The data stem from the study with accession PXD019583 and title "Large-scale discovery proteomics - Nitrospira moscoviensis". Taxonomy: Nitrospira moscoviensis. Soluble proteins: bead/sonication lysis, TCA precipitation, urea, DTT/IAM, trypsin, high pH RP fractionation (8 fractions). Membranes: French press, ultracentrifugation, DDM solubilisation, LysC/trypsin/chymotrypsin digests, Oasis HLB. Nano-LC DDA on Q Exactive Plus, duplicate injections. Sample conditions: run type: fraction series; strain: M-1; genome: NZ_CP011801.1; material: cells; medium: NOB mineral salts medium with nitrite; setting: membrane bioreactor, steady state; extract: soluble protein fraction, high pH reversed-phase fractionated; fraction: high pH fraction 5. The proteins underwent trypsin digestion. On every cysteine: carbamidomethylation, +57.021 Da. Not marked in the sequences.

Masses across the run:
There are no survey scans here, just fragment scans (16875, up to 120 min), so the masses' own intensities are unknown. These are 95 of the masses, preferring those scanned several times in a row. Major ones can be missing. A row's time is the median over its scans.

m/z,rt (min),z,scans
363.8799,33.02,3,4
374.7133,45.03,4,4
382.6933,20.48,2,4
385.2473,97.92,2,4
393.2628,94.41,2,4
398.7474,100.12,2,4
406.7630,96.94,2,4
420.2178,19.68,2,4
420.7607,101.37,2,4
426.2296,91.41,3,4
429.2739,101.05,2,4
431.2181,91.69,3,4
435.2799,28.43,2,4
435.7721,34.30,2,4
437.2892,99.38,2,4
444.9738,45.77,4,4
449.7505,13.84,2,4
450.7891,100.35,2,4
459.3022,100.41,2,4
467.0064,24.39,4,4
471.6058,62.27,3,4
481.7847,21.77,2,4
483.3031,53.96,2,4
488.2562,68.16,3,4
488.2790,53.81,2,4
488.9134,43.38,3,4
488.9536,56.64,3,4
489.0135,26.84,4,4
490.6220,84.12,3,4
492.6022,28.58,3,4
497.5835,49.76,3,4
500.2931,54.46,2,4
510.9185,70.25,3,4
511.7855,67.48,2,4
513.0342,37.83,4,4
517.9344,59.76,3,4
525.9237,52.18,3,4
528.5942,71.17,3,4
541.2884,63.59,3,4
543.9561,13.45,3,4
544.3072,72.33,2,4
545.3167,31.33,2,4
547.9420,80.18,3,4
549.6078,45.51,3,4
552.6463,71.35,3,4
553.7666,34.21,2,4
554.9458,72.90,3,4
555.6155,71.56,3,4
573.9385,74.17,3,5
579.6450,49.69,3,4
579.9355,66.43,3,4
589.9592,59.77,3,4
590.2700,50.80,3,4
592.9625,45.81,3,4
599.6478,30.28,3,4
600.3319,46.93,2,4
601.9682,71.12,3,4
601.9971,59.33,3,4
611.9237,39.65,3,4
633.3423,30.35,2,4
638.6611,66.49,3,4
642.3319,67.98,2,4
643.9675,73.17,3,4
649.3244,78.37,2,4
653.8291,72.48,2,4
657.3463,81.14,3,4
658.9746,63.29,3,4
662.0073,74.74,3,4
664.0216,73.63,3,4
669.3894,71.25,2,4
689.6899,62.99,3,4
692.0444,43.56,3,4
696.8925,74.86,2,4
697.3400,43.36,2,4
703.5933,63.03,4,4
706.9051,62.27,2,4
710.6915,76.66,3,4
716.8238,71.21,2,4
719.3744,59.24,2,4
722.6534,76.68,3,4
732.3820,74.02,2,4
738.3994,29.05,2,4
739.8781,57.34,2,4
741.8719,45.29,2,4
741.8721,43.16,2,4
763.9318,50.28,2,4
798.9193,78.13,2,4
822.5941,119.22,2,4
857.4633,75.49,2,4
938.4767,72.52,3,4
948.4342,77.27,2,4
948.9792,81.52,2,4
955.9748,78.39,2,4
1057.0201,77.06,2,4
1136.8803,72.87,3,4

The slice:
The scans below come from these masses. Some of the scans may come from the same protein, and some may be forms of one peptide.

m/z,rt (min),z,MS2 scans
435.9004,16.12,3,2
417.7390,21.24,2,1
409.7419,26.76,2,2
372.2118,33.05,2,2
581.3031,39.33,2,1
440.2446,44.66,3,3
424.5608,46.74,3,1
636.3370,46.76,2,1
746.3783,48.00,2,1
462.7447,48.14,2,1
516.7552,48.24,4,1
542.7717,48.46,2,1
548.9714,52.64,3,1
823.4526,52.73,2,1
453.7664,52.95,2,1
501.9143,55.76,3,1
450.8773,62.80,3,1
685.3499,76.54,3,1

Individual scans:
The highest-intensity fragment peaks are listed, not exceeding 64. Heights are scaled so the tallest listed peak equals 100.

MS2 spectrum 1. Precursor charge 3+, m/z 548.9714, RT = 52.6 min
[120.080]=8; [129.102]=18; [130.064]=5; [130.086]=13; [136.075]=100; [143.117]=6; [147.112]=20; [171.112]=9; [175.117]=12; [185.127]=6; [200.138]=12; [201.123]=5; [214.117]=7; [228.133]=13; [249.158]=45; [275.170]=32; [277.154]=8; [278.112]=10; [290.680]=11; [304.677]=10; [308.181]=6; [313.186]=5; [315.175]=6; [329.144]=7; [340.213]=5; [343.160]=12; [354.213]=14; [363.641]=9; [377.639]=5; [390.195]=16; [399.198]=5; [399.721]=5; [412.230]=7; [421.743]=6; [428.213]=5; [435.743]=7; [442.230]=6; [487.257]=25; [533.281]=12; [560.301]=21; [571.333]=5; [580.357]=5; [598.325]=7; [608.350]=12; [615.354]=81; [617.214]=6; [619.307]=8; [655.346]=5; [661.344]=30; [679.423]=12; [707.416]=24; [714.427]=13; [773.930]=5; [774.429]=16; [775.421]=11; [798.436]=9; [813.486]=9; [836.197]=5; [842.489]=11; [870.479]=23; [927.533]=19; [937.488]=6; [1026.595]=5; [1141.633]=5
Fragment ions:
* 147.11 = y1 +K
* 615.35 = y5
* 308.18 = y5(2+)
* 714.43 = y6 +V
* 813.49 = y7 +V
* 927.53 = y8 +N
* 1026.60 = y9 +V
* 1141.63 = y10 +D
* 277.15 = b2 +IY
* 619.31 = b5 +NLD
* 129.10 = y1-H2O
* 130.09 = y1-NH3
* 598.33 = y5-NH3
* 487.26 = b4-NH3
* 249.16 = a2
* 200.14 = int NL-CO
* 214.12 = int VN
* 228.13 = int NL
* 278.11 = int YN
* 313.19 = int VNV
* 329.14 = int DVN
* 343.16 = int NLD
* 428.21 = int DVNV
* 442.23 = int NLDV
* 136.08 = immonium Y
Ranking:
* IYNLDVNVVPTNRK, 0.99
Protein: Protein translocase subunit SecA (secA, A0A0K2G7Q5)

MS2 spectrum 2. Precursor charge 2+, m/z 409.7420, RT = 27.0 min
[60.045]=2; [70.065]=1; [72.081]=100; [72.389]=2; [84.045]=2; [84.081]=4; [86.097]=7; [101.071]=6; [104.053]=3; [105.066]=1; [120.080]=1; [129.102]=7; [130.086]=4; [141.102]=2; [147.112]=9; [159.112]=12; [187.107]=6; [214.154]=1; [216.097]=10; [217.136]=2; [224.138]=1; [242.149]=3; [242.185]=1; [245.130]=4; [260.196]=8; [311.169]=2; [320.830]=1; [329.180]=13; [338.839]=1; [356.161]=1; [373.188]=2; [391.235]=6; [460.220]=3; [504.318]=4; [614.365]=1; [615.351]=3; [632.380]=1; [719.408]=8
Fragment ions:
* 147.11 = y1 +K
* 260.20 = y2 +L
* 391.24 = y3 +M
* 504.32 = y4 +L
* 632.38 = y5 +Q
* 719.41 = y6 +S
* 187.11 = b2 +VS
* 129.10 = y1-H2O
* 130.09 = y1-NH3
* 242.19 = y2-H2O
* 615.35 = y5-NH3
* 159.11 = a2
* 214.15 = int QL-CO
* 216.10 = int SQ
* 217.14 = int LM-CO
* 242.15 = int QL
* 245.13 = int LM
* 311.17 = int SQL-H2O
* 329.18 = int SQL
* 373.19 = int QLM
* 460.22 = int SQLM
* 60.05 = immonium S
* 72.08 = immonium V
* 84.05 = immonium Q-NH3
* 84.08 = immonium K-NH3
* 86.10 = immonium L/I
* 101.07 = immonium Q
* 104.05 = immonium M
Ranking:
* VSQLMLK, 0.99
Protein: Protein translocase subunit SecA (secA, A0A0K2G7Q5)

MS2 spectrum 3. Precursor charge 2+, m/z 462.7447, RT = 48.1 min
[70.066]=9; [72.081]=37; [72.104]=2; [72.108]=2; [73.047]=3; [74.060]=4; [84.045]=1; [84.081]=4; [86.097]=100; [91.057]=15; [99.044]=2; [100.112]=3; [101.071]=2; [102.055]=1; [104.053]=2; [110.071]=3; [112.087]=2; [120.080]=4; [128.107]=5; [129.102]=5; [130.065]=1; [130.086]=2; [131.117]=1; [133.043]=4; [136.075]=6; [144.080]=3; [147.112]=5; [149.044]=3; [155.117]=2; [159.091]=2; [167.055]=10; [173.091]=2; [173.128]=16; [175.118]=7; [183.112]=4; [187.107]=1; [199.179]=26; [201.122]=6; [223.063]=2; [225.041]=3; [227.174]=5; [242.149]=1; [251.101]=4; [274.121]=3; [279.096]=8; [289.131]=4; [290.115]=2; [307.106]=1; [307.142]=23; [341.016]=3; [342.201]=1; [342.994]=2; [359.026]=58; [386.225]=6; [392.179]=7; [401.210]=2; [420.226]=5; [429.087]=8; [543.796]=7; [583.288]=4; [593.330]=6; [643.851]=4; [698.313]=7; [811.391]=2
Fragment ions:
* 147.11 = y1 +K
* 307.14 = y2 +C
* 420.23 = y3 +L
* 583.29 = y4 +Y
* 698.31 = y5 +D
* 811.39 = y6 +L
* 227.17 = b2 +LL
* 342.20 = b3 +D
* 129.10 = y1-H2O
* 130.09 = y1-NH3
* 289.13 = y2-H2O
* 290.12 = y2-NH3
* 199.18 = a2
* 392.18 = int LDY
* 84.08 = immonium K-NH3
* 86.10 = immonium L/I
* 133.04 = immonium C(cam)
* 136.08 = immonium Y
Ranking:
* LLDYLCK, 0.99
Protein: Uncharacterized protein (NITMOv2_3585, A0A0K2GH91)

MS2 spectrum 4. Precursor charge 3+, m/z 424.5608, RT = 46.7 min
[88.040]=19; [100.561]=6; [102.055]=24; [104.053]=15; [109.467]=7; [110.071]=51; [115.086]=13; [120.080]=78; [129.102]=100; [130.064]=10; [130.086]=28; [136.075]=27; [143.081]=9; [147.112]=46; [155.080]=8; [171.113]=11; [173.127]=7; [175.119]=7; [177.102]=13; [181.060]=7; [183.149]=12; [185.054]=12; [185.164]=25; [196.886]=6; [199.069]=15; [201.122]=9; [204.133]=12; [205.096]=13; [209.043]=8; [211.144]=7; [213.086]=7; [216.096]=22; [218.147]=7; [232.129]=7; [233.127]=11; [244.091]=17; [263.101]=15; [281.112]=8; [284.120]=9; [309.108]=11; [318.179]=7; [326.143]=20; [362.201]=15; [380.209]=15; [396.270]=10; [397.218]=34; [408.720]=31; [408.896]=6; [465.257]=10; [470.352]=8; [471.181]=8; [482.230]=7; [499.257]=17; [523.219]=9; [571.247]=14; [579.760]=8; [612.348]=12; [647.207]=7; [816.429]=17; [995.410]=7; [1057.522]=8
Fragment ions:
* 147.11 = y1 +K
* 362.20 = y3 +SQ
* 499.26 = y4 +H
* 612.35 = y5 +L
* 380.21 = y6(2+) +F
* 816.43 = y7 +G
* 408.72 = y7(2+)
* 465.26 = y8(2+) +L
* 244.09 = b2 +NE
* 129.10 = y1-H2O
* 130.09 = y1-NH3
* 482.23 = y4-NH3
* 216.10 = a2
* 318.18 = int LGF
* 102.06 = immonium E
* 110.07 = immonium H
* 120.08 = immonium F
Ranking:
* NEVLGFLHSQK, 0.99
Protein: Methionine--tRNA ligase (metG, A0A0K2GGT8)

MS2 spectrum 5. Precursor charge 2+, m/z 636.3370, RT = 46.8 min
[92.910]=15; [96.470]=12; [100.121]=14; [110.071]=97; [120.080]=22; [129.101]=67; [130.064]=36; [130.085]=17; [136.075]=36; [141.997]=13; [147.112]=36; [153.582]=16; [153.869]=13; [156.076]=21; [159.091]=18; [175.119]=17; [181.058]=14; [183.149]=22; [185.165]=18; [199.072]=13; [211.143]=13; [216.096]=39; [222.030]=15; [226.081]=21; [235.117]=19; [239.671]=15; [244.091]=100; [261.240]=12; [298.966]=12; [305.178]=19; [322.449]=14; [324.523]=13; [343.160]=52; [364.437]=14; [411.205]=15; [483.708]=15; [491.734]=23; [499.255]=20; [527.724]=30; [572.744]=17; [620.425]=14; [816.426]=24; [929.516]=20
The same neutral mass as scan 4, at another charge and at about the same time. The peaks in common include that scan's b2, y1, y4 and y7.
Fragment ions:
* 147.11 = y1 +K
* 499.26 = y4 +HSQ
* 816.43 = y7 +GFL
* 929.52 = y8 +L
* 244.09 = b2 +NE
* 343.16 = b3 +V
* 129.10 = y1-H2O
* 130.09 = y1-NH3
* 226.08 = b2-H2O
* 216.10 = a2
* 110.07 = immonium H
* 120.08 = immonium F
Ranking:
* NEVLGFLHSQK, 0.99
Protein: Methionine--tRNA ligase (metG, A0A0K2GGT8)

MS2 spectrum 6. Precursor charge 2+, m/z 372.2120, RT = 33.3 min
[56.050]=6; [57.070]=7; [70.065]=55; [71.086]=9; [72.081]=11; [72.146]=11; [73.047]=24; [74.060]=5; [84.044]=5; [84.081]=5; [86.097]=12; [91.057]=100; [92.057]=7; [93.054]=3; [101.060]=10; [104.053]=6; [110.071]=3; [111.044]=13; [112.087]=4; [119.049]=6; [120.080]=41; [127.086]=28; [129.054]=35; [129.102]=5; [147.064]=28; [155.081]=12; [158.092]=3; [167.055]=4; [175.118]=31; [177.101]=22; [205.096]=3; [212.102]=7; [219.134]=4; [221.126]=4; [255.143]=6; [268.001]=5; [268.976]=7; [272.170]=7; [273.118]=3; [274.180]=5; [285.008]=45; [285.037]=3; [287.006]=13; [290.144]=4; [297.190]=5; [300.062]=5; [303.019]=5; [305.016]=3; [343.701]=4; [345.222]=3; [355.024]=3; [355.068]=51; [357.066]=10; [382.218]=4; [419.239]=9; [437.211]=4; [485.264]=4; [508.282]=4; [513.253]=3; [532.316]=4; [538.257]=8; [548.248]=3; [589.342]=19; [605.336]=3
Fragment ions:
* 175.12 = y1 +R
* 272.17 = y2 +P
* 419.24 = y3 +F
* 532.32 = y4 +L
* 589.34 = y5 +G
* 343.70 = y6(2+) +P
* 155.08 = b2 +GP
* 212.10 = b3 +G
* 158.09 = y1-NH3
* 255.14 = y2-NH3
* 127.09 = a2
* 70.07 = immonium P
* 86.10 = immonium L/I
* 112.09 = immonium R-NH3
* 120.08 = immonium F
Ranking:
* GPGLFPR, 0.99
Protein: Methionine--tRNA ligase (metG, A0A0K2GGT8)

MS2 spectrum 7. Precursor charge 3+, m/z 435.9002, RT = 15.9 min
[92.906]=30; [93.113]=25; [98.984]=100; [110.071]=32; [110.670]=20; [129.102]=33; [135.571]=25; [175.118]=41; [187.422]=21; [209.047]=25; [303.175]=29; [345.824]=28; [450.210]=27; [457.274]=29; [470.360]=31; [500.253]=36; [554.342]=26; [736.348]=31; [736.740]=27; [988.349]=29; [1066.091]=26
Fragment ions:
* 175.12 = y1 +R
* 303.18 = y3 +AG
* 450.21 = y4 +M[Oxidation]
* 457.27 = b5
* 500.25 = y5-CH4SO
Ranking:
* KGAVTIATNM[Oxidation]AGR, 0.90
Protein: Protein translocase subunit SecA (secA, A0A0K2G7Q5)

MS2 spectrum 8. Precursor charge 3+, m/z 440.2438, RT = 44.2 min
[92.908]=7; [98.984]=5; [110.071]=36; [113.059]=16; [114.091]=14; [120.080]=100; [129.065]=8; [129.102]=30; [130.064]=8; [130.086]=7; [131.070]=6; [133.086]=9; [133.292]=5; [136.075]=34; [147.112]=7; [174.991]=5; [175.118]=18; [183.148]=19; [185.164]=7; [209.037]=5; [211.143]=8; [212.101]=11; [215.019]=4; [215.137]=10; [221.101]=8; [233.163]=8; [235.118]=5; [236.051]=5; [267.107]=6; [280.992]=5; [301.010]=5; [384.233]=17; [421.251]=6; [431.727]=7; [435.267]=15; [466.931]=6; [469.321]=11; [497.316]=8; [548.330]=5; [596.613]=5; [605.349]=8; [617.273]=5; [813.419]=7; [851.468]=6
Fragment ions:
* 175.12 = y1 +R
* 435.27 = y3 +FI
* 384.23 = b3 +RLN
* 497.32 = b4 +I
* 813.42 = b7 +SND
* 469.32 = a4
* 120.08 = immonium F
Ranking:
* RLNISNDAFIR, 0.99
Protein: Methionine--tRNA ligase (metG, A0A0K2GGT8)

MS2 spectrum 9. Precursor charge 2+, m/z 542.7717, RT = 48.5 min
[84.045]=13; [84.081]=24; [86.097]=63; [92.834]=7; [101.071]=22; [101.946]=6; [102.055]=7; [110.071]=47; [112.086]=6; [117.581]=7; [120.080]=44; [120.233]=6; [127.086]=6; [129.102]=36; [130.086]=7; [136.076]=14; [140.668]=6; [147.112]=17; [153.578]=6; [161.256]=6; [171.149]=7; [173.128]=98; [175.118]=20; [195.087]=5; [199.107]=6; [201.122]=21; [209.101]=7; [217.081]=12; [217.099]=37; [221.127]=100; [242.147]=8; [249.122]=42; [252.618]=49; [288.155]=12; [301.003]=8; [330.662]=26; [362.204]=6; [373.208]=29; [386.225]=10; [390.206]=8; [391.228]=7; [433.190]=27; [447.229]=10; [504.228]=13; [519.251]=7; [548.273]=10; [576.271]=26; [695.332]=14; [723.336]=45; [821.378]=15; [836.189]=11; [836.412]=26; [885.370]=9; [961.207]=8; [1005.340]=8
Fragment ions:
* 175.12 = y1 +R
* 390.21 = y3 +SQ
* 519.25 = y4 +E
* 576.27 = y5 +G
* 723.34 = y6 +F
* 836.41 = y7 +L
* 249.12 = b2 +TF
* 362.20 = b3 +L
* 695.33 = b6 +FGE
* 548.27 = b5-H2O
* 221.13 = a2
* 84.05 = immonium E-H2O
* 86.10 = immonium L/I
* 101.07 = immonium Q
* 102.06 = immonium E
* 112.09 = immonium R-NH3
* 120.08 = immonium F
Ranking:
* TFLFGESQR, 0.99
Protein: ATP-dependent DNA helicase RecG (recG, A0A0K2G9Y6)

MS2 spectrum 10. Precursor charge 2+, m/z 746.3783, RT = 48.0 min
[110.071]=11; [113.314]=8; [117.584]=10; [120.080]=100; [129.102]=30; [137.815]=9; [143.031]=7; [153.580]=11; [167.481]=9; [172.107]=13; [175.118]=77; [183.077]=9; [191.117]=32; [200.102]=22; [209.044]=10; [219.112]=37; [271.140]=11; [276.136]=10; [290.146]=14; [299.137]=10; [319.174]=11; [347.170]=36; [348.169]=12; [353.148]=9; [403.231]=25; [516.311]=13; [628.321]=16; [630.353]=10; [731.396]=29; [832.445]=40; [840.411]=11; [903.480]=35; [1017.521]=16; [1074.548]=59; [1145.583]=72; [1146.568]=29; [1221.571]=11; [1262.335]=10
Fragment ions:
* 175.12 = y1 +R
* 290.15 = y2 +D
* 403.23 = y3 +L
* 516.31 = y4 +I
* 630.35 = y5 +N
* 731.40 = y6 +T
* 832.45 = y7 +T
* 903.48 = y8 +A
* 1017.52 = y9 +N
* 1074.55 = y10 +G
* 1145.58 = y11 +A
* 219.11 = b2 +FA
* 347.17 = b3 +Q
* 628.32 = y12-H2O(2+)
* 191.12 = a2
* 319.17 = a3
* 172.11 = int AQ-CO
* 200.10 = int AQ
* 271.14 = int AQA
* 120.08 = immonium F
Ranking:
* FAQAGNATTNILDR, 0.99
Protein: Putative membrane protein (NITMOv2_3347, A0A0K2GFV9)

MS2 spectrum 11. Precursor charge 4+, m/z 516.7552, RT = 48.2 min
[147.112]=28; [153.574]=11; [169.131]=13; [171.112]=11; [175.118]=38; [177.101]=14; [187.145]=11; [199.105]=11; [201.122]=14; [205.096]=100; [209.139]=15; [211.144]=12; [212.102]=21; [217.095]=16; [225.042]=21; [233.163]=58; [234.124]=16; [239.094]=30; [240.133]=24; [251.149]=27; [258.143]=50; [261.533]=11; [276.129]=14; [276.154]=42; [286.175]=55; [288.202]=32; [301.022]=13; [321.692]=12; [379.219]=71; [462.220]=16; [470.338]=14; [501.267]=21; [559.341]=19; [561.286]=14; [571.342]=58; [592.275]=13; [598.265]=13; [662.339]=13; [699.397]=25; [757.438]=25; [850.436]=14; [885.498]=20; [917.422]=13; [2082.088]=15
Fragment ions:
* 147.11 = y1 +K
* 276.15 = y2 +E
* 462.22 = y4 +AD
* 561.29 = y5 +V
* 662.34 = y6 +T
* 258.14 = y2-H2O
* 233.16 = a2
Ranking:
* FILHM[Oxidation]EEKPNFTVADEK, 0.90
Protein: LemA family protein (NITMOv2_4640, A0A0K2GJ93)

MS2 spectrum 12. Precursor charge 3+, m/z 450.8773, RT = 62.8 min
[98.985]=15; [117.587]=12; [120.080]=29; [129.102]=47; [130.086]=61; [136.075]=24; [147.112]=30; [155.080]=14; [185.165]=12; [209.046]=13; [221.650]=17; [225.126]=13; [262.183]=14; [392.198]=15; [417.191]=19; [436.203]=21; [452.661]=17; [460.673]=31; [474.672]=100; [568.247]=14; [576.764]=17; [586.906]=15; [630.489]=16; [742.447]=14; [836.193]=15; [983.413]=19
Fragment ions:
* 147.11 = y1 +K
* 392.20 = y3 +MN
* 225.13 = b2 +[Gln->pyro-Glu]-QL
* 129.10 = y1-H2O
* 130.09 = y1-NH3
* 136.08 = immonium Y
Ranking:
* [Gln->pyro-Glu]-QLLEYDDVMNK, 0.90
Protein: Protein translocase subunit SecA (secA, A0A0K2G7Q5)

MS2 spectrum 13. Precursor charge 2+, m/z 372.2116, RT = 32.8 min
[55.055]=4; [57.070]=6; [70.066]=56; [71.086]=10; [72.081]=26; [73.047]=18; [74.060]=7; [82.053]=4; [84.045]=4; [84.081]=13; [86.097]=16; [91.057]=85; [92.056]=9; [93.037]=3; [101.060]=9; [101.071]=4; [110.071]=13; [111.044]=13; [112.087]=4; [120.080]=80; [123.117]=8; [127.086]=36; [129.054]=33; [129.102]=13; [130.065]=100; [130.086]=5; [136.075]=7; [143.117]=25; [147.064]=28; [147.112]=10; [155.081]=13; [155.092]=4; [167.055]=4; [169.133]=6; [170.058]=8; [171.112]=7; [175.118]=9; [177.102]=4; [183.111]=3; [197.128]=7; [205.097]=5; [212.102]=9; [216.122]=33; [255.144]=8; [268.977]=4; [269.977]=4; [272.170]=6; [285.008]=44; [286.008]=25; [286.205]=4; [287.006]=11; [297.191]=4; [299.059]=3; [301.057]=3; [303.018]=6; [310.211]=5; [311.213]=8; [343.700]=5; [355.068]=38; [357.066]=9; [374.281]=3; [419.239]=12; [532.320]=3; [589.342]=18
The same precursor as scan 6. Recurring here: that scan's b2, b3, y1, y2, y3, y4, y5 and y6(2+).
Fragment ions:
* 175.12 = y1 +R
* 272.17 = y2 +P
* 419.24 = y3 +F
* 532.32 = y4 +L
* 589.34 = y5 +G
* 343.70 = y6(2+) +P
* 155.08 = b2 +GP
* 212.10 = b3 +G
* 255.14 = y2-NH3
* 127.09 = a2
* 70.07 = immonium P
* 86.10 = immonium L/I
* 112.09 = immonium R-NH3
* 120.08 = immonium F
Ranking:
* GPGLFPR, 0.99
Protein: Methionine--tRNA ligase (metG, A0A0K2GGT8)

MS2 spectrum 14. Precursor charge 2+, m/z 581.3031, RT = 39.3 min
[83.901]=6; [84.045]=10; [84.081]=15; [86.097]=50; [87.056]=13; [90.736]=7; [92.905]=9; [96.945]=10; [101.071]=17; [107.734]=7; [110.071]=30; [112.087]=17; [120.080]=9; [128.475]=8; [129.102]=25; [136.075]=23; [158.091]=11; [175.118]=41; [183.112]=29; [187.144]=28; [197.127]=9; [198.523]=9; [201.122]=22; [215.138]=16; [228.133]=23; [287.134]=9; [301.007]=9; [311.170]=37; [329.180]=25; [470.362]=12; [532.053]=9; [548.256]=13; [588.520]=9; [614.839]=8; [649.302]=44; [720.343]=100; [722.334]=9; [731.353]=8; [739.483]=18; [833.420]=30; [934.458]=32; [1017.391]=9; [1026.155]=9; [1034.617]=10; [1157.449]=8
Fragment ions:
* 175.12 = y1 +R
* 548.26 = y5
* 649.30 = y6 +T
* 720.34 = y7 +A
* 833.42 = y8 +I
* 228.13 = b3 +GAV
* 329.18 = b4 +T
* 158.09 = y1-NH3
* 311.17 = b4-H2O
* 101.07 = a2
* 183.11 = int VT-H2O
* 187.14 = int TI-CO
* 197.13 = int TI-H2O
* 201.12 = int VT
* 215.14 = int TI
* 287.13 = int ATN
* 86.10 = immonium L/I
* 87.06 = immonium N
* 112.09 = immonium R-NH3
Ranking:
* GAVTIATNMAGR, 0.99
Protein: Protein translocase subunit SecA (secA, A0A0K2G7Q5)

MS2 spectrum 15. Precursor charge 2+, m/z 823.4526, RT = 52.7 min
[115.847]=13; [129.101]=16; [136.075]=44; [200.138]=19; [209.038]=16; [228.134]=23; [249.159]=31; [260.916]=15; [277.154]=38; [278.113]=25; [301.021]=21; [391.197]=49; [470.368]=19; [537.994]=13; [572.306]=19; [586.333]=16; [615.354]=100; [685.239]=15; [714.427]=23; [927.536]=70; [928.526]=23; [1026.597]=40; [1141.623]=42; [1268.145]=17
Fragment ions:
* 615.35 = y5
* 714.43 = y6 +V
* 927.54 = y8 +NV
* 1026.60 = y9 +V
* 1141.62 = y10 +D
* 277.15 = b2 +IY
* 391.20 = b3 +N
* 129.10 = y1-H2O
* 249.16 = a2
* 200.14 = int NL-CO
* 228.13 = int NL
* 278.11 = int YN
* 136.08 = immonium Y
Ranking:
* IYNLDVNVVPTNRK as its M+1 isotope, 0.99
Protein: Protein translocase subunit SecA (secA, A0A0K2G7Q5)

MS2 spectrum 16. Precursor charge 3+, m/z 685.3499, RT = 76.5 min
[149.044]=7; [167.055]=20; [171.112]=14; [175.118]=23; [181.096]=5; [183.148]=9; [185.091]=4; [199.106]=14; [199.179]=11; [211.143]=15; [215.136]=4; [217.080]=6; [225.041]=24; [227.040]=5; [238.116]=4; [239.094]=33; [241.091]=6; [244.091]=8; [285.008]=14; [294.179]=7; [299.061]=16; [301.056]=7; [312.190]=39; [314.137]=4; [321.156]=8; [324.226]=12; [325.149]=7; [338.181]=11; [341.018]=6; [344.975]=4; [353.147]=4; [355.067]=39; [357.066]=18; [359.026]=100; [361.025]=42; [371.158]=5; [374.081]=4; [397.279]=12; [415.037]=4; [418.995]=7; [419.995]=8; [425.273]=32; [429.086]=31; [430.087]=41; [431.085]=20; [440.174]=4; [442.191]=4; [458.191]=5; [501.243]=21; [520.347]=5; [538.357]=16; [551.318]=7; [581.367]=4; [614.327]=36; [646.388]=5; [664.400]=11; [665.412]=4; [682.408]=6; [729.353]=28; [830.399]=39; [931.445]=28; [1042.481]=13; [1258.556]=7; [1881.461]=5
Fragment ions:
* 175.12 = y1 +R
* 338.18 = y2 +Y
* 501.24 = y3 +Y
* 614.33 = y4 +L
* 729.35 = y5 +D
* 830.40 = y6 +T
* 931.45 = y7 +T
* 199.11 = b2 +TP
* 312.19 = b3 +L
* 425.27 = b4 +I
* 538.36 = b5 +I
* 682.41 = b7 +SG
* 321.16 = y2-NH3
* 1042.48 = y8-NH3
* 1258.56 = y10-NH3
* 181.10 = b2-H2O
* 294.18 = b3-H2O
* 520.35 = b5-H2O
* 664.40 = b7-H2O
* 171.11 = a2
* 397.28 = a4
* 324.23 = int PLI
* 442.19 = int PTDQ
Ranking:
* TPLIISGPTDQTTDLYYR, 0.99
Protein: Protein translocase subunit SecA (secA, A0A0K2G7Q5)

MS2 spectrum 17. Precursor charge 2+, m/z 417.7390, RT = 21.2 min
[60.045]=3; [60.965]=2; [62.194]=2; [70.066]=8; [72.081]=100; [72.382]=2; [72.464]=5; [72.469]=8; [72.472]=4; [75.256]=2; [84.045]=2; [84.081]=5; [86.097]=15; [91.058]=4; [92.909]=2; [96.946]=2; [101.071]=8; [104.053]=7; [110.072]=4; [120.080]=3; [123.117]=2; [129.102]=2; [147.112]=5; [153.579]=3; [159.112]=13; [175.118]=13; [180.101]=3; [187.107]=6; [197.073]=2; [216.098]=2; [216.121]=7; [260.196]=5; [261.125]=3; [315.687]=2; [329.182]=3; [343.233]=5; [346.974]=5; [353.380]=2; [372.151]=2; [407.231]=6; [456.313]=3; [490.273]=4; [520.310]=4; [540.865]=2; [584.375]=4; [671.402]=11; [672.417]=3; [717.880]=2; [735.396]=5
Relative to scan 2, the neutral mass is about 15.99 Da heavier. Recurring here: that scan's b2, y1 and y2. Moved by the same mass: that scan's y3 to 407.23, y4 to 520.31, y6 to 735.40.
Fragment ions:
* 147.11 = y1 +K
* 260.20 = y2 +L
* 407.23 = y3 +M[Oxidation]
* 520.31 = y4 +L
* 735.40 = y6 +SQ
* 187.11 = b2 +VS
* 129.10 = y1-H2O
* 343.23 = y3-CH4SO
* 456.31 = y4-CH4SO
* 584.38 = y5-CH4SO
* 671.40 = y6-CH4SO
* 159.11 = a2
* 216.10 = int SQ
* 261.13 = int LM[Oxidation]
* 329.18 = int SQL
* 60.05 = immonium S
* 72.08 = immonium V
* 84.05 = immonium Q-NH3
* 84.08 = immonium K-NH3
* 86.10 = immonium L/I
* 101.07 = immonium Q
* 104.05 = immonium M
Ranking:
* VSQLM[Oxidation]LK, 0.99
Protein: Protein translocase subunit SecA (secA, A0A0K2G7Q5)

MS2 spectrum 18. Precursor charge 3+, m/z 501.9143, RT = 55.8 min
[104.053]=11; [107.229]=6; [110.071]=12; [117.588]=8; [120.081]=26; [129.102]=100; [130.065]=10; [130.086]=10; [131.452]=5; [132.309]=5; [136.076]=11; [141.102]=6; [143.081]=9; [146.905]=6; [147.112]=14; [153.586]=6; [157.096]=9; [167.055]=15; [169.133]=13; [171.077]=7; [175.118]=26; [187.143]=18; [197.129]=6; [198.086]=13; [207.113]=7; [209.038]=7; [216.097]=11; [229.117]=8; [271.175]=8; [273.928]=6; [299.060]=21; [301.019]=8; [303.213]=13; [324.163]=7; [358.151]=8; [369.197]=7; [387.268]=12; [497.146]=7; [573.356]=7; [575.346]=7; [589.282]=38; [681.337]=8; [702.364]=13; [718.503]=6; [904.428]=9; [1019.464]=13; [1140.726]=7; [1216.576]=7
Fragment ions:
* 175.12 = y1 +R
* 369.20 = y3 +HG
* 589.28 = y5 +GY
* 702.36 = y6 +I
* 904.43 = y8 +AM
* 1019.46 = y9 +D
* 157.10 = b2 +GV
* 1216.58 = y11-NH3
* 129.10 = a2
* 198.09 = int NT-H2O
* 216.10 = int NT
* 229.12 = int LD
* 358.15 = int GYH
* 104.05 = immonium M
* 110.07 = immonium H
* 136.08 = immonium Y
Ranking:
* GVNTLDAMIGYHGR, 0.99
Protein: Cobalamin biosynthesis protein CobD (cobD, A0A0K2GAR1)

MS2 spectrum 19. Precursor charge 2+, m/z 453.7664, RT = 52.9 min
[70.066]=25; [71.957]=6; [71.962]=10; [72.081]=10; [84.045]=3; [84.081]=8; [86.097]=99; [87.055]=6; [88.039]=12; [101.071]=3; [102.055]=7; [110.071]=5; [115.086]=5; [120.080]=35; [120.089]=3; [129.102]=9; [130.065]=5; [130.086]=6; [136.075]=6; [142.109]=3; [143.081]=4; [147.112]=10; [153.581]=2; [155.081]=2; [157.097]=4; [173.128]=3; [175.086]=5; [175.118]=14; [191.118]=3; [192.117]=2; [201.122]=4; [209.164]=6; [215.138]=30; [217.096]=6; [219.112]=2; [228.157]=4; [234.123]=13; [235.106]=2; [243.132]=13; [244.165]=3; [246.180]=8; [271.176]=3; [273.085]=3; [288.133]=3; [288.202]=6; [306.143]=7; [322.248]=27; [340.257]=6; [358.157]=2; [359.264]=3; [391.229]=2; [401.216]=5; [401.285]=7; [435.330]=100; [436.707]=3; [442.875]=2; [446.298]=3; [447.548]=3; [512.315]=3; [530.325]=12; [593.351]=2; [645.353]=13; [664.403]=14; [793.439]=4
Fragment ions:
* 147.11 = y1 +K
* 246.18 = y2 +V
* 359.26 = y3 +L
* 446.30 = y4 +S
* 664.40 = y6 +AF
* 793.44 = y7 +E
* 243.13 = b2 +LE
* 129.10 = y1-H2O
* 130.09 = y1-NH3
* 215.14 = a2
* 288.13 = int AFS-H2O
* 306.14 = int AFS
* 72.08 = immonium V
* 84.05 = immonium E-H2O
* 84.08 = immonium K-NH3
* 86.10 = immonium L/I
* 102.06 = immonium E
* 120.08 = immonium F
Ranking:
* LEAFSLVK, 0.99
Protein: ATP-dependent DNA helicase RecG (recG, A0A0K2G9Y6)

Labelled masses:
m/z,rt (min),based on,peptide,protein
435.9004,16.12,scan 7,KGAVTIATNM[Oxidation]AGR,secA
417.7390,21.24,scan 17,VSQLM[Oxidation]LK,secA
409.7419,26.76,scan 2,VSQLMLK,secA
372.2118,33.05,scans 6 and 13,GPGLFPR,metG
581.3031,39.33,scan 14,GAVTIATNMAGR,secA
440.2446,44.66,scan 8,RLNISNDAFIR,metG
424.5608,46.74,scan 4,NEVLGFLHSQK,metG
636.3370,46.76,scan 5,NEVLGFLHSQK,metG
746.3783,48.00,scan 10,FAQAGNATTNILDR,Putative membrane protein (A0A0K2GFV9)
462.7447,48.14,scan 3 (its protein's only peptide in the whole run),LLDYLCK,Uncharacterized protein (A0A0K2GH91) (rests on one peptide)
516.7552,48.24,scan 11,FILHM[Oxidation]EEKPNFTVADEK,LemA family protein (A0A0K2GJ93)
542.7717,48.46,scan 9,TFLFGESQR,recG
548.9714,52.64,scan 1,IYNLDVNVVPTNRK,secA
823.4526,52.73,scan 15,IYNLDVNVVPTNRK as its M+1 isotope,secA
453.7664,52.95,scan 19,LEAFSLVK,recG
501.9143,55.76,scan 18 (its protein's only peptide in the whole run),GVNTLDAMIGYHGR,cobD (rests on one peptide)
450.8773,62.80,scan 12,[Gln->pyro-Glu]-QLLEYDDVMNK,secA
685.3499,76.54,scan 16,TPLIISGPTDQTTDLYYR,secA

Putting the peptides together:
- Scans 1, 2, 7, 12, 14, 15, 16 and 17: 6 peptides of Protein translocase subunit SecA (secA, A0A0K2G7Q5). These scans cover residues 240-257, 405-418, 498-510, 612-618 and 653-663 of its 907 residues.
- Scans 4, 5, 6, 8 and 13: 3 peptides of Methionine--tRNA ligase (metG, A0A0K2GGT8). These scans cover residues 86-96, 190-200 and 508-514 of its 662 residues.
- Scans 9 and 19: 2 peptides of ATP-dependent DNA helicase RecG (recG, A0A0K2G9Y6). These scans cover residues 581-589 and 794-801 of its 832 residues.